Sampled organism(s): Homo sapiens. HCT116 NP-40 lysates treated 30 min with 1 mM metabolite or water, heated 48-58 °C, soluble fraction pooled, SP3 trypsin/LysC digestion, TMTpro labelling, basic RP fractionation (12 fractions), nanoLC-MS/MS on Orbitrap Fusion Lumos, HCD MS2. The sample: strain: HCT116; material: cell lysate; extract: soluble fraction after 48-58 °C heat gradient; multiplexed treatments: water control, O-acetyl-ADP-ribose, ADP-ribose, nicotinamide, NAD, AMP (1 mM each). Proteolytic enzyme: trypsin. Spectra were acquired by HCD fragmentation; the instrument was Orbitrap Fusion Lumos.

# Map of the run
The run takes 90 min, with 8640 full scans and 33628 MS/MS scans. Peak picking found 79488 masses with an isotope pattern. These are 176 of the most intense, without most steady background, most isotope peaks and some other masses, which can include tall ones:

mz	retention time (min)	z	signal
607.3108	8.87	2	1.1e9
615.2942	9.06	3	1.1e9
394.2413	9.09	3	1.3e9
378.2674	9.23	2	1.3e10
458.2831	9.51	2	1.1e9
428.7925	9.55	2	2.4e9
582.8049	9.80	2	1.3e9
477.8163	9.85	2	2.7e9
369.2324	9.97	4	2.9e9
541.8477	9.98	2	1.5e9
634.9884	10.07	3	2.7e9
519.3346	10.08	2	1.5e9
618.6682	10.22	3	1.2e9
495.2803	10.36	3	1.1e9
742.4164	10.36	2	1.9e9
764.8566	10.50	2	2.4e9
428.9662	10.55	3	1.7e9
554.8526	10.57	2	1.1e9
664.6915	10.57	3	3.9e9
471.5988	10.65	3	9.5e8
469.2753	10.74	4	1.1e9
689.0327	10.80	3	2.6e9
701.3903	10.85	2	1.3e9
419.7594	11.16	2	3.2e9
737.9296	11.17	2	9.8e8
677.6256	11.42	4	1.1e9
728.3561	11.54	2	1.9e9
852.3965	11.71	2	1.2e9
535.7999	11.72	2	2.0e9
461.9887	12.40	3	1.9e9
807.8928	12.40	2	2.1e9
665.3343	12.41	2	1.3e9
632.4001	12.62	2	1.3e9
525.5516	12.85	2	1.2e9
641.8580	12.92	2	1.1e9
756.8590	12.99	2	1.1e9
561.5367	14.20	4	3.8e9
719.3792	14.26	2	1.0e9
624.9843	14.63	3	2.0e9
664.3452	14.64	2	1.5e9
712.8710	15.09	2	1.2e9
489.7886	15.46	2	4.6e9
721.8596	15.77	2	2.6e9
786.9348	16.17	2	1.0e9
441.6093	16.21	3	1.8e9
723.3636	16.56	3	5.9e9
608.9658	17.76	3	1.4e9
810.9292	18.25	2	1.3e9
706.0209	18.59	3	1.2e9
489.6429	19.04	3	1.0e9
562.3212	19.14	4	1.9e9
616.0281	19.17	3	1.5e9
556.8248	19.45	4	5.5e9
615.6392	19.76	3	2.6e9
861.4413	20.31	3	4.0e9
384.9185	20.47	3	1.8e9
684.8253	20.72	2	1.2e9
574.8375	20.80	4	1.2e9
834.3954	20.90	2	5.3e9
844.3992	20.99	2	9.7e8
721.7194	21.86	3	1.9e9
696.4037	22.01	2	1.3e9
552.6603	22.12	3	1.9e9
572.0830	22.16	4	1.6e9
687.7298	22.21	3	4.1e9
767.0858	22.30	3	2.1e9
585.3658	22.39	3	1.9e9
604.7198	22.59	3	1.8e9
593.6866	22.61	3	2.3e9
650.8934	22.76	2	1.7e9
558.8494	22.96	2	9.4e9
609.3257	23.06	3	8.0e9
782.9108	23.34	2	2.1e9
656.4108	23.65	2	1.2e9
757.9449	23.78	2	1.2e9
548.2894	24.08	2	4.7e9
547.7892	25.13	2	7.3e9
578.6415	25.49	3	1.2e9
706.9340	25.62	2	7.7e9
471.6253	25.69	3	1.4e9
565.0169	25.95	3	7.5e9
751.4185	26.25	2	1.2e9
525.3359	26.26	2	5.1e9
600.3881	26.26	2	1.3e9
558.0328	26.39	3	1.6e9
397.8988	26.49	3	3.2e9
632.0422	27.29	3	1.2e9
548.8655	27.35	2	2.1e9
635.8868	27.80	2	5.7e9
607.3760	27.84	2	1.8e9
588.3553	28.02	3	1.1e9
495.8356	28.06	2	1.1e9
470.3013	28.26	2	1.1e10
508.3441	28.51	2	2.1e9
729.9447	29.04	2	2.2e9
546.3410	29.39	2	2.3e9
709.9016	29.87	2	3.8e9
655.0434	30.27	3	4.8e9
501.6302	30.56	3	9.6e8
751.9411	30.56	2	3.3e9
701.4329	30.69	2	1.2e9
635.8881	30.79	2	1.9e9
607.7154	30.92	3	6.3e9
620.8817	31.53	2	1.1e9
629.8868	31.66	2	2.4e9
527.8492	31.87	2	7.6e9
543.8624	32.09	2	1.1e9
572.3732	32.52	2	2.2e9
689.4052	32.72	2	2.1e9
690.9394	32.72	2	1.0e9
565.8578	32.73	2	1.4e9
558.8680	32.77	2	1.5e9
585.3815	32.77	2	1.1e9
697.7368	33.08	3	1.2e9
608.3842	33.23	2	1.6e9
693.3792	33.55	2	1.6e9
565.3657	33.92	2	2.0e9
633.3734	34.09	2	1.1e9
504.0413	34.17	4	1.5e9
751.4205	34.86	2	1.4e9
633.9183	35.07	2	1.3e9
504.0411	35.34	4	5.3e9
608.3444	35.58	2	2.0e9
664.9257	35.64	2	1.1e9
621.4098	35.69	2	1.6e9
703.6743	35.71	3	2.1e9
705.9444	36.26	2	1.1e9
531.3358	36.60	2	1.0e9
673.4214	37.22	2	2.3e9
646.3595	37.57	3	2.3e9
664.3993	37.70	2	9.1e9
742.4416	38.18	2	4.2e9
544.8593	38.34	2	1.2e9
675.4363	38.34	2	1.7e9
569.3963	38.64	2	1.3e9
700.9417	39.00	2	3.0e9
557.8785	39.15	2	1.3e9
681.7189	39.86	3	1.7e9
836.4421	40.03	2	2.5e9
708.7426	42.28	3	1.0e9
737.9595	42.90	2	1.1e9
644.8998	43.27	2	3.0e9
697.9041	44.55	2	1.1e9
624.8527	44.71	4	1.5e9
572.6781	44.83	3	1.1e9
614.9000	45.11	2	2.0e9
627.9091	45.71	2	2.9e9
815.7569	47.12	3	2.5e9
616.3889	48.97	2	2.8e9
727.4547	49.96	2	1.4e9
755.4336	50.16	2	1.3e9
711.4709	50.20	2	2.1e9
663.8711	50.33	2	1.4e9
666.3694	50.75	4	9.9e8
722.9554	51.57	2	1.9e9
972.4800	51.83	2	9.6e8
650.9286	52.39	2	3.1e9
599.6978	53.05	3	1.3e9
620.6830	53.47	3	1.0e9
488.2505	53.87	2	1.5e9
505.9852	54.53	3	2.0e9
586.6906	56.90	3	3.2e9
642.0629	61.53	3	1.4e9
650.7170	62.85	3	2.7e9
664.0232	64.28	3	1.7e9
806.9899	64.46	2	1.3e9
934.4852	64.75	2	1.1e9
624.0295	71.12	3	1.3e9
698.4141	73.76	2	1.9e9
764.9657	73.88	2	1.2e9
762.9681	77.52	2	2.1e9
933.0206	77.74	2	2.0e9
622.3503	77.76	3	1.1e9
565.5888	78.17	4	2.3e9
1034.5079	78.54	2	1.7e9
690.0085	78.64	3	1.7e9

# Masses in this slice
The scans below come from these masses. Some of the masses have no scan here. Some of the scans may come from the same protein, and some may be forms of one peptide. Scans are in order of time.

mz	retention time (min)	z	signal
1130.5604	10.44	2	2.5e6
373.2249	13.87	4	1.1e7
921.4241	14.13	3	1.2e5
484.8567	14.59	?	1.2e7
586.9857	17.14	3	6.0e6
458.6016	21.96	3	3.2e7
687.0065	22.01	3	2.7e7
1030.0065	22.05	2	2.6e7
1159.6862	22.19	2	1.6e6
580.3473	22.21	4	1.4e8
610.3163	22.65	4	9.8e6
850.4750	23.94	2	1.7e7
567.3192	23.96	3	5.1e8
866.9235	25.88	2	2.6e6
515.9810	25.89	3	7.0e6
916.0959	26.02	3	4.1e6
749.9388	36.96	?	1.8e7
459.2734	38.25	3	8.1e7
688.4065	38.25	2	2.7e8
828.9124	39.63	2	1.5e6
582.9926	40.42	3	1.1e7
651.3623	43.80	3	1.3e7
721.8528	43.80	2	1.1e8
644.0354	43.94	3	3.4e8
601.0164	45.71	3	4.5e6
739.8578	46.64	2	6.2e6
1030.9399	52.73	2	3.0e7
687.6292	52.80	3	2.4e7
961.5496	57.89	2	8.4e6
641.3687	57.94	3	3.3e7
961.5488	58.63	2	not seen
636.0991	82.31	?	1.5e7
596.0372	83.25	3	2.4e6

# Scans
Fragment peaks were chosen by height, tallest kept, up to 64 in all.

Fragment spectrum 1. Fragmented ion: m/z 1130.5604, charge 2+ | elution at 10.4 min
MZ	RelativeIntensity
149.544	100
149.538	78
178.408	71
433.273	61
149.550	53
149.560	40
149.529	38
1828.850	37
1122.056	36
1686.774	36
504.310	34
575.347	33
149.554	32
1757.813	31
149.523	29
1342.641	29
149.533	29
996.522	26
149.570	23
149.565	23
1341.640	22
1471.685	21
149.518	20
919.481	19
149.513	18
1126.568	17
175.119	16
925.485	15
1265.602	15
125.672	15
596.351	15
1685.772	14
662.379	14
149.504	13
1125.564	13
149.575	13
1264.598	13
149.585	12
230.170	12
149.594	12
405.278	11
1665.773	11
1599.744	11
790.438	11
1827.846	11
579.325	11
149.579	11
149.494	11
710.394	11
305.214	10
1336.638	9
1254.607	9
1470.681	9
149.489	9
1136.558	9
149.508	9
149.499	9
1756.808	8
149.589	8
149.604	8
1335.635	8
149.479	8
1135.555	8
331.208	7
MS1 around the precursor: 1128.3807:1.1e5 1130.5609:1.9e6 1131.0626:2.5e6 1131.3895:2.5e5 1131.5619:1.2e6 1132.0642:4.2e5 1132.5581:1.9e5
Peptide candidates:
  (tmtpro)-QAASQESEEAGGTGGPPAGVR [99%]
Identified fragments: [(433.273, "b1"), (1122.056, "precursor-NH3(2+)"), (504.310, "b2"), (575.347, "b3"), (1342.641, "y15 13C"), (996.522, "y12"), (1341.640, "y15"), (919.481, "b6"), (1126.568, "y13 13C"), (175.119, "y1"), (925.485, "y11"), (1265.602, "b9 13C"), (596.351, "y6"), (1685.772, "y18"), (662.379, "b4"), (1125.564, "y13"), (1264.598, "b9"), (405.278, "a1"), (790.438, "b5"), (1827.846, "y20"), (579.325, "y6-NH3"), (710.394, "y8"), (305.214, "tag ion"), (1336.638, "b10 13C"), (1254.607, "y14"), (1470.681, "y16"), (1136.558, "b8 13C"), (1756.808, "y19"), (1335.635, "b10"), (1135.555, "b8"), (331.208, "y3")]

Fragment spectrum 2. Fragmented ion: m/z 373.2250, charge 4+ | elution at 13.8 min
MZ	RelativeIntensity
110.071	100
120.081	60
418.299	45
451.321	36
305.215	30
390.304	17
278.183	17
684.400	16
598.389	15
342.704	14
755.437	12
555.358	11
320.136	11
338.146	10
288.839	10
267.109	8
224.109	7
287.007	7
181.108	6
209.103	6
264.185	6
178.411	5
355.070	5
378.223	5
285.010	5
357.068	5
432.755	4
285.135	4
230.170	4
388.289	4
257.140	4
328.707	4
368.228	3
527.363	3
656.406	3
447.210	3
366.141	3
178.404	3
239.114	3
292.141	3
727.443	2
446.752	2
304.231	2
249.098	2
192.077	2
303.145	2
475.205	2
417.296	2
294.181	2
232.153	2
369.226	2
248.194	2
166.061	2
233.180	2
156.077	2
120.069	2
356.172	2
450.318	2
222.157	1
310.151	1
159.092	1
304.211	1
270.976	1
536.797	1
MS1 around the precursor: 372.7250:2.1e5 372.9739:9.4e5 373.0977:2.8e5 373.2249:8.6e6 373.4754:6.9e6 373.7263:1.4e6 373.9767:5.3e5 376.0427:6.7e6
Peptide candidates:
  (tmtpro)-LHEAHFK(tmtpro) [99%]
Identified fragments: [(110.071, "imm. H"), (120.081, "imm. F"), (418.299, "b1"), (451.321, "y1"), (305.215, "tag ion"), (390.304, "a1"), (278.183, "b2(2+)"), (684.400, "b3"), (598.389, "y2"), (342.704, "b3(2+)"), (755.437, "b4"), (555.358, "b2"), (320.136, "int(HEA-H2O)"), (338.146, "int(HEA)"), (267.109, "int(HE)"), (181.108, "int(AH-CO)"), (209.103, "int(AH)"), (378.223, "b4(2+)"), (285.135, "int(HF)"), (257.140, "int(HF-CO)"), (368.228, "y3(2+)"), (527.363, "a2"), (656.406, "a3"), (239.114, "int(HE-CO)"), (727.443, "a4"), (446.752, "b5(2+)"), (249.098, "int(HE-H2O)"), (475.205, "int(HEAH)"), (356.172, "int(AHF)"), (536.797, "y6(2+)")]

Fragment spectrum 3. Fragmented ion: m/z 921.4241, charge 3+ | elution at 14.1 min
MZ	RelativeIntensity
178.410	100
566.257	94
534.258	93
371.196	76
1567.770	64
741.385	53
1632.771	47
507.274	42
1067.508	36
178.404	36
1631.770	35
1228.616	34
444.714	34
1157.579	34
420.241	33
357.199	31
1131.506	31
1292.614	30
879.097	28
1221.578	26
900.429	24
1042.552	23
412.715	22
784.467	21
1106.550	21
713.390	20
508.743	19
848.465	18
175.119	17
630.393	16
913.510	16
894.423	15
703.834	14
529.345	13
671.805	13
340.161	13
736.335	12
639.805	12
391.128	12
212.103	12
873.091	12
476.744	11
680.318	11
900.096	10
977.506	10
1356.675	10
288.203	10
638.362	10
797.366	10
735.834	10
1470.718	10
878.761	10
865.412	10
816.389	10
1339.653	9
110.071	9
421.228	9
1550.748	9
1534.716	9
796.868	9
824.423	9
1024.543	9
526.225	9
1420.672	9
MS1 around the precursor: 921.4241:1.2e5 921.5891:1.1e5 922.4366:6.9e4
Peptide candidates:
  (tmtpro)-DSPHM(ox)QDPNQADEEAM(ox)TQIIR [99%]
Identified fragments: [(566.257, "b7(2+)"), (371.196, "b4(2+)"), (1567.770, "y14-CH4SO"), (741.385, "b4"), (1632.771, "y14 13C"), (507.274, "b2"), (1067.508, "b7-CH4SO"), (1631.770, "y14"), (1228.616, "y11-CH4SO"), (444.714, "b5(2+)"), (1157.579, "y10-CH4SO"), (420.241, "b1"), (1131.506, "b7"), (1292.614, "y11"), (1221.578, "y10"), (900.429, "precursor-CH4SO(3+) 13C"), (1042.552, "y9-CH4SO"), (784.467, "y7-CH4SO"), (1106.550, "y9"), (713.390, "a4"), (508.743, "b6(2+)"), (848.465, "y7"), (175.119, "y1"), (630.393, "y5"), (913.510, "y8-CH4SO"), (529.345, "y4"), (671.805, "b9(2+)"), (340.161, "int(PNQ)"), (736.335, "b10(2+) 13C"), (391.128, "int(M(ox)QD)"), (212.103, "int(PN)"), (900.096, "precursor-CH4SO(3+)"), (977.506, "y8"), (1356.675, "y12-CH4SO"), (288.203, "y2"), (735.834, "b10(2+)"), (1470.718, "y13-CH4SO"), (816.389, "y14(2+)"), (110.071, "imm. H"), (1534.716, "y13"), (824.423, "b5-CH4SO"), (526.225, "int(PNQAD)"), (1420.672, "y12")]

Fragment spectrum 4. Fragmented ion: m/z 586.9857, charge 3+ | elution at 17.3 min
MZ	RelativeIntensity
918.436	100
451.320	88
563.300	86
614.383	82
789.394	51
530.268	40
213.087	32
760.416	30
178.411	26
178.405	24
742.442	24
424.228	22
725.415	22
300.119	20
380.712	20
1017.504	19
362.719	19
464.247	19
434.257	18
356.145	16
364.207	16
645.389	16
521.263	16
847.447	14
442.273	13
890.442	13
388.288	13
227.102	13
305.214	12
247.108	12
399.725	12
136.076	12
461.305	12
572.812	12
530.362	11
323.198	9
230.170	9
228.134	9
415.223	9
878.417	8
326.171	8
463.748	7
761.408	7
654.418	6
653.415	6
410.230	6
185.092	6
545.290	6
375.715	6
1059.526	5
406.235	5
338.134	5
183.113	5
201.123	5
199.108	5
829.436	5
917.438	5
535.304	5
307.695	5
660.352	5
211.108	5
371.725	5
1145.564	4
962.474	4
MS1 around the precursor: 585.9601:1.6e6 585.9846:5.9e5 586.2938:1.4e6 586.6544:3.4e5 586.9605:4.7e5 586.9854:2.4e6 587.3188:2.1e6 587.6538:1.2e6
Peptide candidates:
  (tmtpro)-EEPEEVQYK(tmtpro) [99%]
Identified fragments: [(918.436, "b5"), (451.320, "y1"), (563.300, "b2"), (614.383, "y2"), (789.394, "b4"), (742.442, "y3"), (725.415, "y3-NH3"), (1017.504, "b6"), (434.257, "b1"), (356.145, "int(EPE)"), (890.442, "a5"), (227.102, "int(EP)"), (305.214, "tag ion"), (136.076, "imm. Y"), (228.134, "int(VQ)"), (545.290, "b2-H2O"), (338.134, "int(EPE-H2O)"), (199.108, "int(EP-CO)"), (535.304, "a2"), (307.695, "y2(2+)"), (660.352, "b3"), (371.725, "y3(2+)"), (1145.564, "b7")]

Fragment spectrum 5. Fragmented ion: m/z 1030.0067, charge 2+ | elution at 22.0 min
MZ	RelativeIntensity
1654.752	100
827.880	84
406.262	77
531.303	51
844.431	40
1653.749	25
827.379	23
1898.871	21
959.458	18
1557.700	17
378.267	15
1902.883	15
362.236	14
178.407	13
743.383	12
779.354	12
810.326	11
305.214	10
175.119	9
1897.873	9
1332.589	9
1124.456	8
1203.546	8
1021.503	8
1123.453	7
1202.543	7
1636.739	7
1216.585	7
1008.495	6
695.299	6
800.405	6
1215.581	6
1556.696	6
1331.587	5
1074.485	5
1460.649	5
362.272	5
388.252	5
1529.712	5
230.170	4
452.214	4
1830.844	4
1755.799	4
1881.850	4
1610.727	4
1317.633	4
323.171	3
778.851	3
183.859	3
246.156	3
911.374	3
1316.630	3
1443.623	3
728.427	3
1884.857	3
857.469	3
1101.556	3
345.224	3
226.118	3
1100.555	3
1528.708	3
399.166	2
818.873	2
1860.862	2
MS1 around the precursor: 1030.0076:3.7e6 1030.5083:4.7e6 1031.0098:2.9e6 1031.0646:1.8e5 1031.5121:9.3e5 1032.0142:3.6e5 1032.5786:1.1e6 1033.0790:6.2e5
Peptide candidates:
  (tmtpro)-TPPQEQDDTPDWVAR [99%]
Identified fragments: [(406.262, "b1"), (531.303, "y4"), (844.431, "y7"), (1653.749, "y14"), (827.379, "y14(2+)"), (959.458, "y8"), (378.267, "a1"), (743.383, "y6"), (305.214, "tag ion"), (175.119, "y1"), (1203.546, "y10 13C"), (1202.543, "y10"), (1216.585, "b8 13C"), (695.299, "int(PPQEQD)"), (1215.581, "b8"), (1556.696, "y13"), (1331.587, "y11"), (1074.485, "y9"), (452.214, "int(PPQE)"), (1317.633, "b9 13C"), (323.171, "int(PPQ)"), (778.851, "y13(2+)"), (246.156, "y2"), (1316.630, "b9"), (728.427, "b4"), (857.469, "b5"), (1101.556, "b7 13C"), (345.224, "y3"), (226.118, "int(PQ)"), (1100.555, "b7"), (1528.708, "b11"), (399.166, "int(PDW)")]

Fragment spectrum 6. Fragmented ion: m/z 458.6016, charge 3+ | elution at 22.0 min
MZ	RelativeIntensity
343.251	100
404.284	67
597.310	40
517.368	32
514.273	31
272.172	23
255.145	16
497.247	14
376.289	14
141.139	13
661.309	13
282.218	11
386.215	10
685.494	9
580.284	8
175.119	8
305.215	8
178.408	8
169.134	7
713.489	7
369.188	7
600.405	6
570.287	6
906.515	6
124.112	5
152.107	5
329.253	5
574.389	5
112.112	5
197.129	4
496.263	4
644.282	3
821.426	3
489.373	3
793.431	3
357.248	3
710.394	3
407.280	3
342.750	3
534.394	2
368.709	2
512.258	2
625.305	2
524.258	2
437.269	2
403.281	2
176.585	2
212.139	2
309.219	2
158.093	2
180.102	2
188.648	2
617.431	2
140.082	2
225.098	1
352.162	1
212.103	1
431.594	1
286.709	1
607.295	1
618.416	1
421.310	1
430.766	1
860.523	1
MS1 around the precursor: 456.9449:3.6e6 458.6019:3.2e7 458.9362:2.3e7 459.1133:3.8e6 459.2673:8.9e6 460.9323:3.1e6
Peptide candidates:
  (tmtpro)-VIT(-h2o)IM(ox)QNPR [80%]
Identified fragments: [(404.284, "b1"), (597.310, "y5-CH4SO"), (517.368, "b2"), (514.273, "y4"), (272.172, "y2"), (255.145, "y2-NH3"), (497.247, "y4-NH3"), (376.289, "a1"), (661.309, "y5"), (386.215, "y3"), (685.494, "a4"), (175.119, "y1"), (305.215, "tag ion"), (169.134, "int(IT(-h2o)-CO)"), (713.489, "b4"), (369.188, "y3-NH3"), (600.405, "b3"), (906.515, "y8-CH4SO"), (197.129, "int(IT(-h2o))"), (496.263, "y4-H2O"), (644.282, "y5-NH3"), (489.373, "a2"), (793.431, "y7-CH4SO"), (710.394, "y6-CH4SO"), (437.269, "precursor-CH4SO(3+)"), (158.093, "y1-NH3"), (212.103, "int(NP)"), (860.523, "b5")]

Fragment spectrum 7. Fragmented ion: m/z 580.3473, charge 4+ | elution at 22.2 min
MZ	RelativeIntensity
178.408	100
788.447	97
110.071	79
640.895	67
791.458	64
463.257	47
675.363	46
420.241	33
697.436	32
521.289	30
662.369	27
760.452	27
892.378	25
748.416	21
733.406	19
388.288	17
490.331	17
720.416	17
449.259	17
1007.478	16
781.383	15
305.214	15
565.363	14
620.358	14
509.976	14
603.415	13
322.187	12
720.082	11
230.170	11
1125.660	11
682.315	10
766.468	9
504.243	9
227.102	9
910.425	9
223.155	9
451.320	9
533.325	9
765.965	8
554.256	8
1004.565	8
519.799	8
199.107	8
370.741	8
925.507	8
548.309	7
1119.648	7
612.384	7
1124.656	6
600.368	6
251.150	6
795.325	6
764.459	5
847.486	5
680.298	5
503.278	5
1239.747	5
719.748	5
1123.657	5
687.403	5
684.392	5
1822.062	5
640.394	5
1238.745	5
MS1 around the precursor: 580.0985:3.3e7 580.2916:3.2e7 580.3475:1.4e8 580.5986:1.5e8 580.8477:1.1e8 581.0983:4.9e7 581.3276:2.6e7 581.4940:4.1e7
Peptide candidates:
  (tmtpro)-DTPGLHIGK(tmtpro)PENK(tmtpro) [99%]
Identified fragments: [(788.447, "b5"), (110.071, "imm. H"), (640.895, "y6(2+)"), (791.458, "y4"), (463.257, "b6(2+)"), (675.363, "b4"), (420.241, "b1"), (697.436, "y7(2+)"), (521.289, "b2"), (760.452, "a5"), (490.331, "int(GK(tmtpro))"), (305.214, "tag ion"), (565.363, "y2"), (509.976, "b9(3+)"), (603.415, "int(IGK(tmtpro))"), (766.468, "y8(2+) 13C"), (227.102, "int(PE)"), (223.155, "int(LH-CO)"), (451.320, "y1"), (765.965, "y8(2+)"), (519.799, "b7(2+)"), (199.107, "int(TP)"), (925.507, "b6"), (548.309, "b8(2+)"), (612.384, "y5(2+)"), (251.150, "int(LH)"), (764.459, "b9(2+)"), (503.278, "b2-H2O")]

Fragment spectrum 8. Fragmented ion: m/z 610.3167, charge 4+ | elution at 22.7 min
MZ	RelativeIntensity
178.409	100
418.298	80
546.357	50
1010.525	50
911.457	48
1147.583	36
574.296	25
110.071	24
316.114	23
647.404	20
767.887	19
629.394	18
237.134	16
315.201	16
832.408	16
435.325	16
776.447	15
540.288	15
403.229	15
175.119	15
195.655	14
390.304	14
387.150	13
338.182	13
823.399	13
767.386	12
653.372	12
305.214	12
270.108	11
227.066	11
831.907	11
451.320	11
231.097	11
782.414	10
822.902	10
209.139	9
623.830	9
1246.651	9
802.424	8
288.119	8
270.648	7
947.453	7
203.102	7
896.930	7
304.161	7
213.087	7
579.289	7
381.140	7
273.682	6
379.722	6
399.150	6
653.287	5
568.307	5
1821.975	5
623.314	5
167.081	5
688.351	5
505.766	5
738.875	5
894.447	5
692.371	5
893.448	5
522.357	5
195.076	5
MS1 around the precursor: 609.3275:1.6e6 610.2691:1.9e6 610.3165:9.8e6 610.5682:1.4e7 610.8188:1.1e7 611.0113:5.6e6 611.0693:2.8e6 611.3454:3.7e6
Peptide candidates:
  (tmtpro)-IQTEEGTEVHVEELHVER [99%]
Identified fragments: [(418.298, "b1"), (546.357, "b2"), (1010.525, "y8"), (911.457, "y7"), (1147.583, "y9"), (574.296, "y9(2+)"), (110.071, "imm. H"), (316.114, "int(EEG)"), (647.404, "b3"), (767.887, "y13(2+) 13C"), (629.394, "b3-H2O"), (237.134, "int(VH)"), (832.408, "y14(2+) 13C"), (776.447, "b4"), (540.288, "y4"), (403.229, "y3"), (175.119, "y1"), (390.304, "a1"), (823.399, "y14-NH3(2+)"), (767.386, "y13(2+)"), (653.372, "y5"), (305.214, "tag ion"), (270.108, "int(EGT-H2O)"), (831.907, "y14(2+)"), (231.097, "int(TE)"), (782.414, "y6"), (822.902, "y14-H2O(2+)"), (209.139, "int(VH-CO)"), (623.830, "y10(2+)"), (1246.651, "y10"), (288.119, "int(EGT)"), (270.648, "y4(2+)"), (203.102, "int(TE-CO)"), (304.161, "y2"), (213.087, "int(TE-H2O)"), (688.351, "y11(2+)"), (505.766, "y8(2+)"), (738.875, "y12(2+)"), (893.448, "b13(2+)")]

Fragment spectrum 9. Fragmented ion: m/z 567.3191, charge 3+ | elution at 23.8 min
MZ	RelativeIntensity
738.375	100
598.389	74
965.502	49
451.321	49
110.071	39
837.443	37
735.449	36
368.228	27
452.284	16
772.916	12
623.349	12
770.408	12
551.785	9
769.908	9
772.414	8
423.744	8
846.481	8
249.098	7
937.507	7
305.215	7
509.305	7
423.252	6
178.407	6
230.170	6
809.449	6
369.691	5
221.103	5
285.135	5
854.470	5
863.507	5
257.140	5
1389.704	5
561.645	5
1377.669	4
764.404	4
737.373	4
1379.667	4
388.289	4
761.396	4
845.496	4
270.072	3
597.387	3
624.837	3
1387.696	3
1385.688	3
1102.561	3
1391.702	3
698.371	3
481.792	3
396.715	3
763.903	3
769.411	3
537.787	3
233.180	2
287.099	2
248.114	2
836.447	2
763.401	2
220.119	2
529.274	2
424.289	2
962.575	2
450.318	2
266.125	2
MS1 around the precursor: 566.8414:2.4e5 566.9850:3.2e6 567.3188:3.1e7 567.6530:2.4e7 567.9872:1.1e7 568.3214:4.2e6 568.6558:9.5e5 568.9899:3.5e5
Peptide candidates:
  (tmtpro)-FGNDVQHFK(tmtpro) [99%]
Identified fragments: [(738.375, "b4"), (598.389, "y2"), (965.502, "b6"), (451.321, "y1"), (110.071, "imm. H"), (837.443, "b5"), (735.449, "y3"), (368.228, "y3(2+)"), (452.284, "b1"), (623.349, "b3"), (551.785, "b7(2+)"), (423.744, "y4-NH3(2+)"), (846.481, "y4-NH3"), (937.507, "a6"), (305.215, "tag ion"), (509.305, "b2"), (809.449, "a5"), (285.135, "int(HF)"), (863.507, "y4"), (257.140, "int(HF-CO)"), (561.645, "precursor-NH3(3+)"), (845.496, "y4-H2O"), (624.837, "y8(2+)"), (1102.561, "b7"), (481.792, "y5(2+)"), (287.099, "int(GND)"), (424.289, "a1"), (962.575, "y5"), (266.125, "int(QH)")]

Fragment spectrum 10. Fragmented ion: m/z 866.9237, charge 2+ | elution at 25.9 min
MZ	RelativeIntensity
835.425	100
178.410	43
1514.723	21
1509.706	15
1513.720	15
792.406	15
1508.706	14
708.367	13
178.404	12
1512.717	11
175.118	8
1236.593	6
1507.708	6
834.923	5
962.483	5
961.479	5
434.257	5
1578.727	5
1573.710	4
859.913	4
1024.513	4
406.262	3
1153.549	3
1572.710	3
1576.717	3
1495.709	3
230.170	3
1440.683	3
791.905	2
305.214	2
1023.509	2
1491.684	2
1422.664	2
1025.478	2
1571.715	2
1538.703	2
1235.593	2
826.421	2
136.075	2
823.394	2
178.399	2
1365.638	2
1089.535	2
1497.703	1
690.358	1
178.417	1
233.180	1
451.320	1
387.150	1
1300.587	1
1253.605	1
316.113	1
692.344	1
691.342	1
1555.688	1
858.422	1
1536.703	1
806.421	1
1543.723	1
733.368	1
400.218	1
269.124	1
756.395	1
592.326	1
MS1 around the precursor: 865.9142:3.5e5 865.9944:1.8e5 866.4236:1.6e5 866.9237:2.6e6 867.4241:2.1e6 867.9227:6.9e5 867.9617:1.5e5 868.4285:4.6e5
Peptide candidates:
  (tmtpro)-EM(ox)ESIDQYIER [90%]
Identified fragments: [(708.367, "y5"), (175.118, "y1"), (834.923, "precursor-CH4SO(2+)"), (962.483, "b6-CH4SO 13C"), (961.479, "b6-CH4SO"), (434.257, "b1"), (406.262, "a1"), (305.214, "tag ion"), (1023.509, "y8"), (1025.478, "b6"), (1235.593, "y10-CH4SO"), (136.075, "imm. Y"), (823.394, "y6"), (1089.535, "b7-CH4SO"), (690.358, "y5-H2O"), (691.342, "y5-NH3"), (733.368, "b4-CH4SO"), (400.218, "y3-NH3")]

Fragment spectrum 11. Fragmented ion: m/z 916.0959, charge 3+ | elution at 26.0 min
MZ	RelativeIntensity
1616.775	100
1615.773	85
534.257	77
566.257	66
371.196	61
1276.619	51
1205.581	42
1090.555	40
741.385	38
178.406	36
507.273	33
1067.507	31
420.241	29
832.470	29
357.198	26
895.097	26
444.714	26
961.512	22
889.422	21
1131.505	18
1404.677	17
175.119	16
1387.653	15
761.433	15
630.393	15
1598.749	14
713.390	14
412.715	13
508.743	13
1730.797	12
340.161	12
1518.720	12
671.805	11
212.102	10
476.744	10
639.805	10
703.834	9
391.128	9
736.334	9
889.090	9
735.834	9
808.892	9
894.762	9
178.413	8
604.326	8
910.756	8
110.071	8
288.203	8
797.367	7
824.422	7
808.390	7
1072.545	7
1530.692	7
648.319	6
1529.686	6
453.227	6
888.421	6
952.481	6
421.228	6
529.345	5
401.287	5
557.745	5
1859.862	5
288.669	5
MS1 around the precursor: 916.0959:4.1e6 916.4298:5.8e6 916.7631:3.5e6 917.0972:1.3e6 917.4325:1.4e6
Compared with scan 3, this peptide measures about 15.98 Da lighter. The peaks in common include scan 3's b7, b7(2+), b9(2+), b10(2+), y1, y2, y4 and y5. Moved by the same mass: scan 3's y7 to 832.470, y8 to 961.512, y9 to 1090.555, y10 to 1205.581, y11 to 1276.619.
Peptide candidates:
  (tmtpro)-DSPHM(ox)QDPNQADEEAMTQIIR [99%]
Identified fragments: [(1616.775, "y14 13C"), (1615.773, "y14"), (566.257, "b7(2+)"), (371.196, "b4(2+)"), (1276.619, "y11"), (1205.581, "y10"), (1090.555, "y9"), (741.385, "b4"), (507.273, "b2"), (1067.507, "b7-CH4SO"), (420.241, "b1"), (832.470, "y7"), (895.097, "precursor-CH4SO(3+) 13C"), (444.714, "b5(2+)"), (961.512, "y8"), (1131.505, "b7"), (1404.677, "y12"), (175.119, "y1"), (1387.653, "y12-NH3"), (761.433, "y6"), (630.393, "y5"), (1598.749, "y14-NH3"), (713.390, "a4"), (508.743, "b6(2+)"), (1730.797, "y15"), (340.161, "int(PNQ)"), (1518.720, "y13"), (671.805, "b9(2+)"), (212.102, "int(PN)"), (391.128, "int(M(ox)QD)"), (736.334, "b10(2+) 13C"), (735.834, "b10(2+)"), (808.892, "y14(2+) 13C"), (894.762, "precursor-CH4SO(3+)"), (604.326, "b3"), (110.071, "imm. H"), (288.203, "y2"), (824.422, "b5-CH4SO"), (808.390, "y14(2+)"), (1072.545, "y9-H2O"), (888.421, "b5"), (952.481, "b6-CH4SO"), (529.345, "y4"), (401.287, "y3"), (557.745, "b7-NH3(2+)")]

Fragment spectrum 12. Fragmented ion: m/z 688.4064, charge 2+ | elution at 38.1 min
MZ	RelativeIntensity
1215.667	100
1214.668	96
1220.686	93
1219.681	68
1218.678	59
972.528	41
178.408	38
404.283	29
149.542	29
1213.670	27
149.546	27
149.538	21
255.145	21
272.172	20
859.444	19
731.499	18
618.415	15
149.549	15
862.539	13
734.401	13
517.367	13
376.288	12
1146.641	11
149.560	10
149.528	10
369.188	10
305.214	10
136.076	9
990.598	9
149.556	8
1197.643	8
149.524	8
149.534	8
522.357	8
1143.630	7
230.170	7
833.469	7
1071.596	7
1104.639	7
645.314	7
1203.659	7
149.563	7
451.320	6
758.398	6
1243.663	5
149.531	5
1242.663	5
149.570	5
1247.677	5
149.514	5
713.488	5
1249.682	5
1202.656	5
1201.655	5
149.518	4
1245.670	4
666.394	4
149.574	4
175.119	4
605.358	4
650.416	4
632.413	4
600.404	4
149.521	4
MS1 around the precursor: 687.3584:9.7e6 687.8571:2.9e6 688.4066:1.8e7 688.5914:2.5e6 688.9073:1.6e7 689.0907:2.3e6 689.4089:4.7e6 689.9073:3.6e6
Peptide candidates:
  (tmtpro)-VITIMQNPR [99%]
Identified fragments: [(972.528, "y8"), (404.283, "b1"), (255.145, "y2-NH3"), (272.172, "y2"), (859.444, "y7"), (731.499, "b4"), (618.415, "b3"), (862.539, "b5"), (517.367, "b2"), (376.288, "a1"), (369.188, "y3-NH3"), (305.214, "tag ion"), (990.598, "b6"), (1104.639, "b7"), (645.314, "y5"), (758.398, "y6"), (713.488, "b4-H2O"), (175.119, "y1"), (600.404, "b3-H2O")]

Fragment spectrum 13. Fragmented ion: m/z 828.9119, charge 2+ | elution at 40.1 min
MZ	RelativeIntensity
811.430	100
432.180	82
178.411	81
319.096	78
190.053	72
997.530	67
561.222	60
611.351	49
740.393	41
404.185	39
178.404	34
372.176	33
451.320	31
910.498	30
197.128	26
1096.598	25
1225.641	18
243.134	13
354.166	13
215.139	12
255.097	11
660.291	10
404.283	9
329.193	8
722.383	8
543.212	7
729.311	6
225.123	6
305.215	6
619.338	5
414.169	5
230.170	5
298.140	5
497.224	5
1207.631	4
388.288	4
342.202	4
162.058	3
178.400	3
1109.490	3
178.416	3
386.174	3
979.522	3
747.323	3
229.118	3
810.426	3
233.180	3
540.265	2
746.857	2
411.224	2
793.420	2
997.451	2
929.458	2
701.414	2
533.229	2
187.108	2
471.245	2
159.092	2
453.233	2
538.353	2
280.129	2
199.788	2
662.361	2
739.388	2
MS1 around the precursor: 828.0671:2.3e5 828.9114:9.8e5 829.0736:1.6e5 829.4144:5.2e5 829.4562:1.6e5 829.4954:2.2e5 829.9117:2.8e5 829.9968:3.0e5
Peptide candidates:
  (ac)-M(ox)EIEVSVAEC(cam)K(tmtpro) [99%]
Identified fragments: [(811.430, "y4"), (432.180, "b3"), (319.096, "b2"), (190.053, "b1"), (997.530, "y6"), (561.222, "b4"), (611.351, "y2"), (740.393, "y3"), (404.185, "a3"), (372.176, "int(EIE)"), (451.320, "y1"), (910.498, "y5"), (1096.598, "y7"), (1225.641, "y8"), (243.134, "int(EI)"), (354.166, "int(EIE-H2O)"), (215.139, "int(EI-CO)"), (255.097, "b2-CH4SO"), (660.291, "b5"), (722.383, "y3-H2O"), (543.212, "b4-H2O"), (729.311, "b6-H2O"), (225.123, "int(EI-H2O)"), (305.215, "tag ion"), (414.169, "b3-H2O"), (497.224, "b4-CH4SO"), (1207.631, "y8-H2O"), (342.202, "int(IEV)"), (162.058, "a1"), (979.522, "y6-H2O"), (747.323, "b6"), (229.118, "int(EV)"), (793.420, "y4-H2O"), (533.229, "a4"), (187.108, "int(VS)"), (471.245, "int(EIEV)")]

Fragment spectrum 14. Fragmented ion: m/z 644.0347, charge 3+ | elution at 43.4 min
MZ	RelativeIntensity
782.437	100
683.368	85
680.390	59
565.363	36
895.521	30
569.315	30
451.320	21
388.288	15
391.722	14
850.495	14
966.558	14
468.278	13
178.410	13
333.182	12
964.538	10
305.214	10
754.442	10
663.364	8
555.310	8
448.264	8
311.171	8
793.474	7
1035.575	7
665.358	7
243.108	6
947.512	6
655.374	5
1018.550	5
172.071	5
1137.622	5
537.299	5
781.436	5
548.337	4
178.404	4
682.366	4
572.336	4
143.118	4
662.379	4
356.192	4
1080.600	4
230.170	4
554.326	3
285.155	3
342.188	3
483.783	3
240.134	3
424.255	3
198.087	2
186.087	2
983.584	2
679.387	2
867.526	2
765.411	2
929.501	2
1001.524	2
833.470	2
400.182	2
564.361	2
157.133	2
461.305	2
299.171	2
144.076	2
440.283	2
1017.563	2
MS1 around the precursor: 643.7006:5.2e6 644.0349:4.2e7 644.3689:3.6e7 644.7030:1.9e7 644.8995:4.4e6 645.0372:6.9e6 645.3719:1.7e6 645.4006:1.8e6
Peptide candidates:
  (tmtpro)-YSQVLANGLDNK(tmtpro) [99%]
Identified fragments: [(782.437, "b4"), (683.368, "b3"), (680.390, "y3"), (565.363, "y2"), (895.521, "b5"), (451.320, "y1"), (850.495, "y5"), (966.558, "b6"), (468.278, "b1"), (964.538, "y6"), (305.214, "tag ion"), (754.442, "a4"), (663.364, "y3-NH3"), (555.310, "b2"), (793.474, "y4"), (1035.575, "y7"), (665.358, "b3-H2O"), (243.108, "int(ANG)"), (947.512, "y6-NH3"), (655.374, "a3"), (1018.550, "y7-NH3"), (172.071, "int(NG)"), (1137.622, "b8"), (537.299, "b2-H2O"), (548.337, "y2-NH3"), (662.379, "y3-H2O"), (356.192, "int(LANG)"), (1080.600, "b7"), (285.155, "int(NGL)"), (186.087, "int(AN)"), (679.387, "y10-H2O(2+)"), (867.526, "a5"), (765.411, "b4-NH3"), (833.470, "y5-NH3"), (400.182, "int(NGLD)"), (299.171, "int(LAN)"), (144.076, "int(NG-CO)"), (440.283, "a1"), (1017.563, "y7-H2O")]

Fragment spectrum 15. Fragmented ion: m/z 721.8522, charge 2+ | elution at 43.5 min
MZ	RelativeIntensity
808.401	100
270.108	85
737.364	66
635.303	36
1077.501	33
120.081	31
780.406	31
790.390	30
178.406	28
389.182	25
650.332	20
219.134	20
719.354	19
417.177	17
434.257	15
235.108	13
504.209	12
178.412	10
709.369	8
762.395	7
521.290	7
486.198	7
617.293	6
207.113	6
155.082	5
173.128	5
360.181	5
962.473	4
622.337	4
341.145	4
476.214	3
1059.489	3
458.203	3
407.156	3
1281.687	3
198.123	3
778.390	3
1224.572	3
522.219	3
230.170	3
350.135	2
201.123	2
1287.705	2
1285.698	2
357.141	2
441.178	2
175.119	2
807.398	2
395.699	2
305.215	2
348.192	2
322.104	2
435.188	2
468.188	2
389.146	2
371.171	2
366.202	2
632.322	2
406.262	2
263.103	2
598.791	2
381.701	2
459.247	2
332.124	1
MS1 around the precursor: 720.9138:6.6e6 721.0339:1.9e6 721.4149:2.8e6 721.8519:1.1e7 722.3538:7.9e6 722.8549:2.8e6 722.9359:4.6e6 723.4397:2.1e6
Peptide candidates:
  (tmtpro)-ESESAPGDFSL [99%]
Identified fragments: [(808.401, "b5"), (270.108, "int(PGD)"), (737.364, "b4"), (635.303, "y6"), (1077.501, "b8"), (120.081, "imm. F"), (780.406, "a5"), (790.390, "b5-H2O"), (650.332, "b3"), (219.134, "y2"), (719.354, "b4-H2O"), (417.177, "int(PGDF)"), (434.257, "b1"), (235.108, "int(FS)"), (504.209, "int(PGDFS)"), (709.369, "a4"), (521.290, "b2"), (617.293, "y6-H2O"), (207.113, "int(FS-CO)"), (155.082, "int(PG)"), (962.473, "b7"), (622.337, "a3"), (341.145, "int(APGD)"), (1059.489, "b8-H2O"), (407.156, "int(GDFS)"), (1224.572, "b9"), (350.135, "int(DFS)"), (201.123, "y2-H2O"), (305.215, "tag ion"), (348.192, "y3-H2O"), (366.202, "y3"), (632.322, "b3-H2O"), (406.262, "a1"), (263.103, "int(DF)"), (332.124, "int(DFS-H2O)")]

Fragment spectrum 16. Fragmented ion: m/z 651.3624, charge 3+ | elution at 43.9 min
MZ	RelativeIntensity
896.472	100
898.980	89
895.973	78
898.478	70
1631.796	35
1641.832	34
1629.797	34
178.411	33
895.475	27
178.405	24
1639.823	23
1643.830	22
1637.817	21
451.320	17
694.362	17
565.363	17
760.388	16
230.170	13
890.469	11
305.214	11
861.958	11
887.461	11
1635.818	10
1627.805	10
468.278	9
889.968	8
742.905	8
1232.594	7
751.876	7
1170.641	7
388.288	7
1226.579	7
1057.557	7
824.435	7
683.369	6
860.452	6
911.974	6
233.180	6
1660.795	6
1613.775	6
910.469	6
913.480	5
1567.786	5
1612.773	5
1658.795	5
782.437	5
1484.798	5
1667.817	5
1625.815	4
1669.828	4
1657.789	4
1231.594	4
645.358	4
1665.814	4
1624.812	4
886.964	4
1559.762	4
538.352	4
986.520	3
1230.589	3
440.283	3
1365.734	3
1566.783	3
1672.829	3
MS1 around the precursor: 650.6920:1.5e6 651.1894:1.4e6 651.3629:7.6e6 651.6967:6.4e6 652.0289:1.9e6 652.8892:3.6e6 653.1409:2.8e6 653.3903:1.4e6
Peptide candidates:
  (tmtpro)-YSQVLANGLDNK(tmtpro) + a sodium ion in place of a proton (+21.982 Da) (site open) [40%]
Identified fragments: [(451.320, "y1"), (565.363, "y2"), (305.214, "tag ion"), (468.278, "b1"), (742.905, "y11(2+)"), (1170.641, "y8"), (1057.557, "y7"), (683.369, "b3"), (782.437, "b4"), (1484.798, "y11"), (645.358, "precursor-H2O(3+)"), (986.520, "y6"), (440.283, "a1")]

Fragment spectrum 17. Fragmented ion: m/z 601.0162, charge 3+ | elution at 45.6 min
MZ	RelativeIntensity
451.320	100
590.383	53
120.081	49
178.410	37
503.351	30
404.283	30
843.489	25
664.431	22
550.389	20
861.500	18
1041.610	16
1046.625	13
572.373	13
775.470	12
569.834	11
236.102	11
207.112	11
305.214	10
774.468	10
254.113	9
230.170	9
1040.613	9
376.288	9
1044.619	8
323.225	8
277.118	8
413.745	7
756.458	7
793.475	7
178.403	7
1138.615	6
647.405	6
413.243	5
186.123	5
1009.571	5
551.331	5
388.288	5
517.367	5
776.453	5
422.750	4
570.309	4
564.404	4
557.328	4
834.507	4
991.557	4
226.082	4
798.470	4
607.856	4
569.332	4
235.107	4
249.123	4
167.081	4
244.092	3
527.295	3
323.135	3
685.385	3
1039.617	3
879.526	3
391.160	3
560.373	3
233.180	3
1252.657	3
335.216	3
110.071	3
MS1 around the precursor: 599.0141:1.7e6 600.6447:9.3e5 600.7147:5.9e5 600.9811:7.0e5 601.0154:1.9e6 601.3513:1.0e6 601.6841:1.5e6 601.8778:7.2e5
Peptide candidates:
  (tmtpro)-VVSPSSFENVK(tmtpro) [99%]
Identified fragments: [(451.320, "y1"), (590.383, "b3"), (120.081, "imm. F"), (503.351, "b2"), (404.283, "b1"), (843.489, "b6-H2O"), (664.431, "y3"), (550.389, "y2"), (861.500, "b6"), (572.373, "b3-H2O"), (775.470, "y4-H2O"), (207.112, "int(SF-CO)"), (305.214, "tag ion"), (774.468, "b5"), (376.288, "a1"), (277.118, "int(FE)"), (756.458, "b5-H2O"), (793.475, "y4"), (647.405, "y3-NH3"), (1009.571, "y6-H2O"), (776.453, "y4-NH3"), (226.082, "int(EN-H2O)"), (235.107, "int(SF)"), (249.123, "int(FE-CO)"), (244.092, "int(EN)"), (391.160, "int(FEN)")]

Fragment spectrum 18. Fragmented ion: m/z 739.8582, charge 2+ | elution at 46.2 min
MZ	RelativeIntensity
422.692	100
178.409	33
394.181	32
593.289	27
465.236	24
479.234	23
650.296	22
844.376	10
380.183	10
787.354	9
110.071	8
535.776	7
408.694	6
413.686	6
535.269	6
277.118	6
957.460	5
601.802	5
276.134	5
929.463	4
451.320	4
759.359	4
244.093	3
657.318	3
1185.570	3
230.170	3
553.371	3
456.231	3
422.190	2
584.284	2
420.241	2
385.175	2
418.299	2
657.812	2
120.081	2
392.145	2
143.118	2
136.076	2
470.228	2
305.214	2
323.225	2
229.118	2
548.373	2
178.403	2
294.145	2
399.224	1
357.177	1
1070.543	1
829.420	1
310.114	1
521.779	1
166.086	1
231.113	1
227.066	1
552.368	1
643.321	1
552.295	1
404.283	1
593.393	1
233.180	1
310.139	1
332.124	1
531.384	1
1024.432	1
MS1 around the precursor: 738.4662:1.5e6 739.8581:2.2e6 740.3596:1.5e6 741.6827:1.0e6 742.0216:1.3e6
Peptide candidates:
  (tmtpro)-DDDHGILDQF [99%]
Identified fragments: [(422.692, "b5(2+)"), (593.289, "b8(2+)"), (479.234, "b6(2+)"), (650.296, "b3"), (844.376, "b5"), (787.354, "b4"), (110.071, "imm. H"), (535.776, "b7(2+)"), (413.686, "b5-H2O(2+)"), (535.269, "b2"), (277.118, "y2-NH3"), (957.460, "b6"), (276.134, "y2-H2O"), (929.463, "a6"), (759.359, "a4"), (244.093, "int(DQ)"), (657.318, "b9(2+)"), (1185.570, "b8"), (584.284, "b8-H2O(2+)"), (420.241, "b1"), (120.081, "imm. F"), (392.145, "y3-NH3"), (470.228, "b6-H2O(2+)"), (305.214, "tag ion"), (229.118, "int(LD)"), (294.145, "y2"), (399.224, "int(GILD)"), (357.177, "int(LDQ)"), (1070.543, "b7"), (829.420, "y7"), (310.114, "int(DHG)"), (166.086, "y1")]

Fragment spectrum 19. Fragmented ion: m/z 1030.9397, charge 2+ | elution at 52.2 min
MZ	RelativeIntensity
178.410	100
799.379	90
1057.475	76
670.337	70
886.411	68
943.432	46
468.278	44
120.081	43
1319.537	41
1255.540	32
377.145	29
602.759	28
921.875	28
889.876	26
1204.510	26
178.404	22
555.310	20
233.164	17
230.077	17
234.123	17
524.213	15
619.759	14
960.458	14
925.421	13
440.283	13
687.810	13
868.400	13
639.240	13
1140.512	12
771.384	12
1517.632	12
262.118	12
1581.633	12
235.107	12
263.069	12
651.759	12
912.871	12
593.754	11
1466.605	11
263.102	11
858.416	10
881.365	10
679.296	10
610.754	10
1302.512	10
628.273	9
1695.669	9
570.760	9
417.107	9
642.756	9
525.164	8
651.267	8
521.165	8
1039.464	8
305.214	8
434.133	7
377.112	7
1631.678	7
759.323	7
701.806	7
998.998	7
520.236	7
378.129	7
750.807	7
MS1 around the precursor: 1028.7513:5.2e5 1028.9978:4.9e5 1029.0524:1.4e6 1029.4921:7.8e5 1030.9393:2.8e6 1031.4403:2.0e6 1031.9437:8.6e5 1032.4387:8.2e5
Peptide candidates:
  (tmtpro)-YSDESGNM(ox)DFDNFIS [99%]
Identified fragments: [(799.379, "b4"), (1057.475, "b7"), (670.337, "b3"), (886.411, "b5"), (943.432, "b6"), (468.278, "b1"), (120.081, "imm. F"), (1319.537, "b9"), (1255.540, "b9-CH4SO"), (377.145, "int(FDN)"), (1204.510, "b8"), (555.310, "b2"), (230.077, "int(DN)"), (234.123, "int(NF-CO)"), (524.213, "int(FDNF)"), (925.421, "b6-H2O"), (440.283, "a1"), (868.400, "b5-H2O"), (1140.512, "b8-CH4SO"), (771.384, "a4"), (1517.632, "b11-CH4SO"), (262.118, "int(NF)"), (1581.633, "b11"), (235.107, "int(DF-CO)"), (263.069, "int(M(ox)D)"), (1466.605, "b10"), (263.102, "int(DF)"), (858.416, "a5"), (1302.512, "b9-NH3"), (1695.669, "b12"), (525.164, "int(M(ox)DFD)"), (1039.464, "b7-H2O"), (305.214, "tag ion"), (434.133, "int(GNM(ox)D)"), (377.112, "int(NM(ox)D)"), (1631.678, "b12-CH4SO"), (378.129, "int(DFD)")]

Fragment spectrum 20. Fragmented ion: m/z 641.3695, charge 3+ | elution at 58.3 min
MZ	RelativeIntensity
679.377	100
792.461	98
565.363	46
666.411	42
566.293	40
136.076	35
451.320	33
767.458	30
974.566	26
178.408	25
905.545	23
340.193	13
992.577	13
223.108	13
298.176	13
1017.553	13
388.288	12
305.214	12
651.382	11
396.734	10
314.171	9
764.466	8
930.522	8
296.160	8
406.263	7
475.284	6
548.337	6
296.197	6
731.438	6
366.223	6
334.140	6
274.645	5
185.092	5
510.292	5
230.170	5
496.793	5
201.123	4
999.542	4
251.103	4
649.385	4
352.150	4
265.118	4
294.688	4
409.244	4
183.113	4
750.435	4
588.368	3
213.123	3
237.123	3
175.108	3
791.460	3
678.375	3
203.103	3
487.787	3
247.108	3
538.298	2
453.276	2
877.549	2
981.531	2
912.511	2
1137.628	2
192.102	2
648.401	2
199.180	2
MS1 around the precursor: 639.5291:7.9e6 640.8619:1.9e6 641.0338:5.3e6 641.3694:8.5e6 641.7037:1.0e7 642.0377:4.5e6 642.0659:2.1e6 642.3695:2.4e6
Peptide candidates:
  (tmtpro)-TC(cam)LLISYTTNK(tmtpro) [99%]
Identified fragments: [(679.377, "b3"), (792.461, "b4"), (565.363, "y2"), (666.411, "y3"), (566.293, "b2"), (136.076, "imm. Y"), (451.320, "y1"), (767.458, "y4"), (974.566, "b6-H2O"), (905.545, "b5"), (992.577, "b6"), (223.108, "int(SY-CO)"), (1017.553, "y6"), (305.214, "tag ion"), (651.382, "a3"), (764.466, "a4"), (930.522, "y5"), (406.263, "b1"), (548.337, "y2-NH3"), (334.140, "int(SYT-H2O)"), (185.092, "int(TT-H2O)"), (201.123, "int(IS)"), (999.542, "y6-H2O"), (251.103, "int(SY)"), (649.385, "y3-NH3"), (352.150, "int(SYT)"), (265.118, "int(YT)"), (183.113, "int(IS-H2O)"), (750.435, "y4-NH3"), (237.123, "int(YT-CO)"), (175.108, "int(TT-CO)"), (203.103, "int(TT)"), (247.108, "int(YT-H2O)"), (538.298, "a2"), (877.549, "a5"), (912.511, "y5-H2O"), (1137.628, "b7-H2O"), (648.401, "y3-H2O")]

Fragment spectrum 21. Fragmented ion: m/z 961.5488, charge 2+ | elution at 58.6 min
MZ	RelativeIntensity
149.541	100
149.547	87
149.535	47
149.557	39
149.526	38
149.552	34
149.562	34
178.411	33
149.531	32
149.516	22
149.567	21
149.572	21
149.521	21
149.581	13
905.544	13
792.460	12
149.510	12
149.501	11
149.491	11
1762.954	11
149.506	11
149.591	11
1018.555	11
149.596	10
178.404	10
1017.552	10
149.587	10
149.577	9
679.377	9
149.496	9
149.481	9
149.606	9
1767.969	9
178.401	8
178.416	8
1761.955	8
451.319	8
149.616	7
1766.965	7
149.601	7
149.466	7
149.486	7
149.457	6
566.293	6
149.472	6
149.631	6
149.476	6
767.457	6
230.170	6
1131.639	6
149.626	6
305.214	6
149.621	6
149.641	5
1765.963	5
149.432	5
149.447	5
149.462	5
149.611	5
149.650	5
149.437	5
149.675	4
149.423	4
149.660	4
The same neutral mass as scan 20, in a different charge state and at about the same time. The peaks in common include that scan's b2, b3, b4, b5, y1, y4 and y6.
Peptide candidates:
  (tmtpro)-TC(cam)LLISYTTNK(tmtpro) [90%]
Identified fragments: [(905.544, "b5"), (792.460, "b4"), (1018.555, "y6 13C"), (1017.552, "y6"), (679.377, "b3"), (451.319, "y1"), (566.293, "b2"), (767.457, "y4"), (305.214, "tag ion")]

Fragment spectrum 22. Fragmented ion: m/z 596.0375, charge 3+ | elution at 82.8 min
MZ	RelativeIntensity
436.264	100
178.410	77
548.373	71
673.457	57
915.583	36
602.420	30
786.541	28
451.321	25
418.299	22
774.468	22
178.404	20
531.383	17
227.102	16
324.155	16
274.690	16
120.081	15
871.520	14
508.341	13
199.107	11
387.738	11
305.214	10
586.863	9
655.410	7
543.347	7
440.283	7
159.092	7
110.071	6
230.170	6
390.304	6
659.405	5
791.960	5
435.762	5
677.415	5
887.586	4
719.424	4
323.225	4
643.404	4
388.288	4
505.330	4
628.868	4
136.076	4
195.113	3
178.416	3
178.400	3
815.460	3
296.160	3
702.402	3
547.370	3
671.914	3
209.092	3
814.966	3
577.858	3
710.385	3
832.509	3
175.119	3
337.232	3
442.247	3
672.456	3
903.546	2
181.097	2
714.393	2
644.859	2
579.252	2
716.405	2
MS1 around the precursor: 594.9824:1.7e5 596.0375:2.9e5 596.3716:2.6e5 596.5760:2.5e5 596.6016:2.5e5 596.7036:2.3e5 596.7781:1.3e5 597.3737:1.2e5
Peptide candidates:
  (tmtpro)-ILAALEPPEPK(tmtpro) [99%]
Identified fragments: [(436.264, "y5(2+)"), (548.373, "y2"), (673.457, "b4"), (915.583, "b6"), (602.420, "b3"), (786.541, "b5"), (451.321, "y1"), (418.299, "b1"), (774.468, "y4"), (531.383, "b2"), (227.102, "int(EP)"), (324.155, "int(EPP)"), (274.690, "y2(2+)"), (871.520, "y5"), (199.107, "int(EP-CO)"), (387.738, "y4(2+)"), (305.214, "tag ion"), (390.304, "a1"), (659.405, "y3-H2O"), (677.415, "y3"), (887.586, "a6"), (195.113, "int(PP)"), (209.092, "int(EP-H2O)")]

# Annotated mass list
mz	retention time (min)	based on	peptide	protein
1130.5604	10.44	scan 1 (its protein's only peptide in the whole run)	(tmtpro)-QAASQESEEAGGTGGPPAGVR	KANK2 (rests on one peptide)
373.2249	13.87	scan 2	(tmtpro)-LHEAHFK(tmtpro)	NUSAP1
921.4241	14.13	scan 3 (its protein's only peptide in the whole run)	(tmtpro)-DSPHM(ox)QDPNQADEEAM(ox)TQIIR	NFYA (rests on one peptide)
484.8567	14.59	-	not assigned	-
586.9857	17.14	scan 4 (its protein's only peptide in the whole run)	(tmtpro)-EEPEEVQYK(tmtpro)	FOCAD (rests on one peptide)
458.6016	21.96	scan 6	(tmtpro)-VIT(-h2o)IM(ox)QNPR (uncertain)	RPS18, if the peptide is right
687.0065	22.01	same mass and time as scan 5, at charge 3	(tmtpro)-TPPQEQDDTPDWVAR	PPAT
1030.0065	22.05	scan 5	(tmtpro)-TPPQEQDDTPDWVAR	PPAT
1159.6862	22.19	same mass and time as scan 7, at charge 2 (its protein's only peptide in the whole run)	(tmtpro)-DTPGLHIGK(tmtpro)PENK(tmtpro)	ACADSB (rests on one peptide)
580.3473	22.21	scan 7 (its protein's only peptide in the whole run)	(tmtpro)-DTPGLHIGK(tmtpro)PENK(tmtpro)	ACADSB (rests on one peptide)
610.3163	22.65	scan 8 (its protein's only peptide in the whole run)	(tmtpro)-IQTEEGTEVHVEELHVER	ZNF131 (rests on one peptide)
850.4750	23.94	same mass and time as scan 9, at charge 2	(tmtpro)-FGNDVQHFK(tmtpro)	GRB2
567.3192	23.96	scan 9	(tmtpro)-FGNDVQHFK(tmtpro)	GRB2
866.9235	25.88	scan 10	(tmtpro)-EM(ox)ESIDQYIER	NUSAP1
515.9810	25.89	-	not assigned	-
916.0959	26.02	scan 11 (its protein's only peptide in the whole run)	(tmtpro)-DSPHM(ox)QDPNQADEEAMTQIIR	NFYA (rests on one peptide)
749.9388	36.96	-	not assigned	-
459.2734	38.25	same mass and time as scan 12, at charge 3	(tmtpro)-VITIMQNPR	RPS18
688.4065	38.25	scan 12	(tmtpro)-VITIMQNPR	RPS18
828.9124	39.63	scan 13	(ac)-M(ox)EIEVSVAEC(cam)K(tmtpro)	PALM2AKAP2
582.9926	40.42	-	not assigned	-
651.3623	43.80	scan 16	(tmtpro)-YSQVLANGLDNK(tmtpro) with a sodium ion in place of a proton (+21.982 Da) (unlocalised) (only a guess)	RPS18, if the peptide is right
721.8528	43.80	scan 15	(tmtpro)-ESESAPGDFSL	GRB2
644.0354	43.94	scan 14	(tmtpro)-YSQVLANGLDNK(tmtpro)	RPS18
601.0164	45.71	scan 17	(tmtpro)-VVSPSSFENVK(tmtpro)	CDC42
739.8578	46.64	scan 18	(tmtpro)-DDDHGILDQF	PALM2AKAP2
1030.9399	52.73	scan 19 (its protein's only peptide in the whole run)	(tmtpro)-YSDESGNM(ox)DFDNFIS	CAPNS1 (rests on one peptide)
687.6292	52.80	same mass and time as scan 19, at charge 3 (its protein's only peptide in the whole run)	(tmtpro)-YSDESGNM(ox)DFDNFIS	CAPNS1 (rests on one peptide)
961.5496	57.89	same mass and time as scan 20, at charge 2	(tmtpro)-TC(cam)LLISYTTNK(tmtpro)	CDC42
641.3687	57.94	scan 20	(tmtpro)-TC(cam)LLISYTTNK(tmtpro)	CDC42
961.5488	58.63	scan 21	(tmtpro)-TC(cam)LLISYTTNK(tmtpro)	CDC42
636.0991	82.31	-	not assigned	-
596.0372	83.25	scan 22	(tmtpro)-ILAALEPPEPK(tmtpro)	CDC42

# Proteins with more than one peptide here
- Scans 2 and 10: 2 peptides of Nucleolar and spindle-associated protein 1 (NUSAP1, Q9BXS6). These scans cover residues 188-205 of its 441 residues.
- Scans 9 and 15: 2 peptides of Growth factor receptor-bound protein 2 (GRB2, P62993). These scans cover residues 87-97 and 101-109 of its 217 residues.
- Scans 12 and 14: 2 peptides of Small ribosomal subunit protein uS13 (RPS18, P62269). These scans cover residues 67-75 and 95-106 of its 152 residues. Scans 6 and 16 may belong here too.
- Scans 13 and 18: 2 peptides of PALM2-AKAP2 fusion protein (PALM2AKAP2, Q9Y2D5). These scans cover residues 232-242 and 680-689 of its 1103 residues.
- Scans 17, 20, 21 and 22: 3 peptides of Cell division control protein 42 homolog (CDC42, P60953). These scans cover residues 17-27, 84-94 and 173-183 of its 191 residues.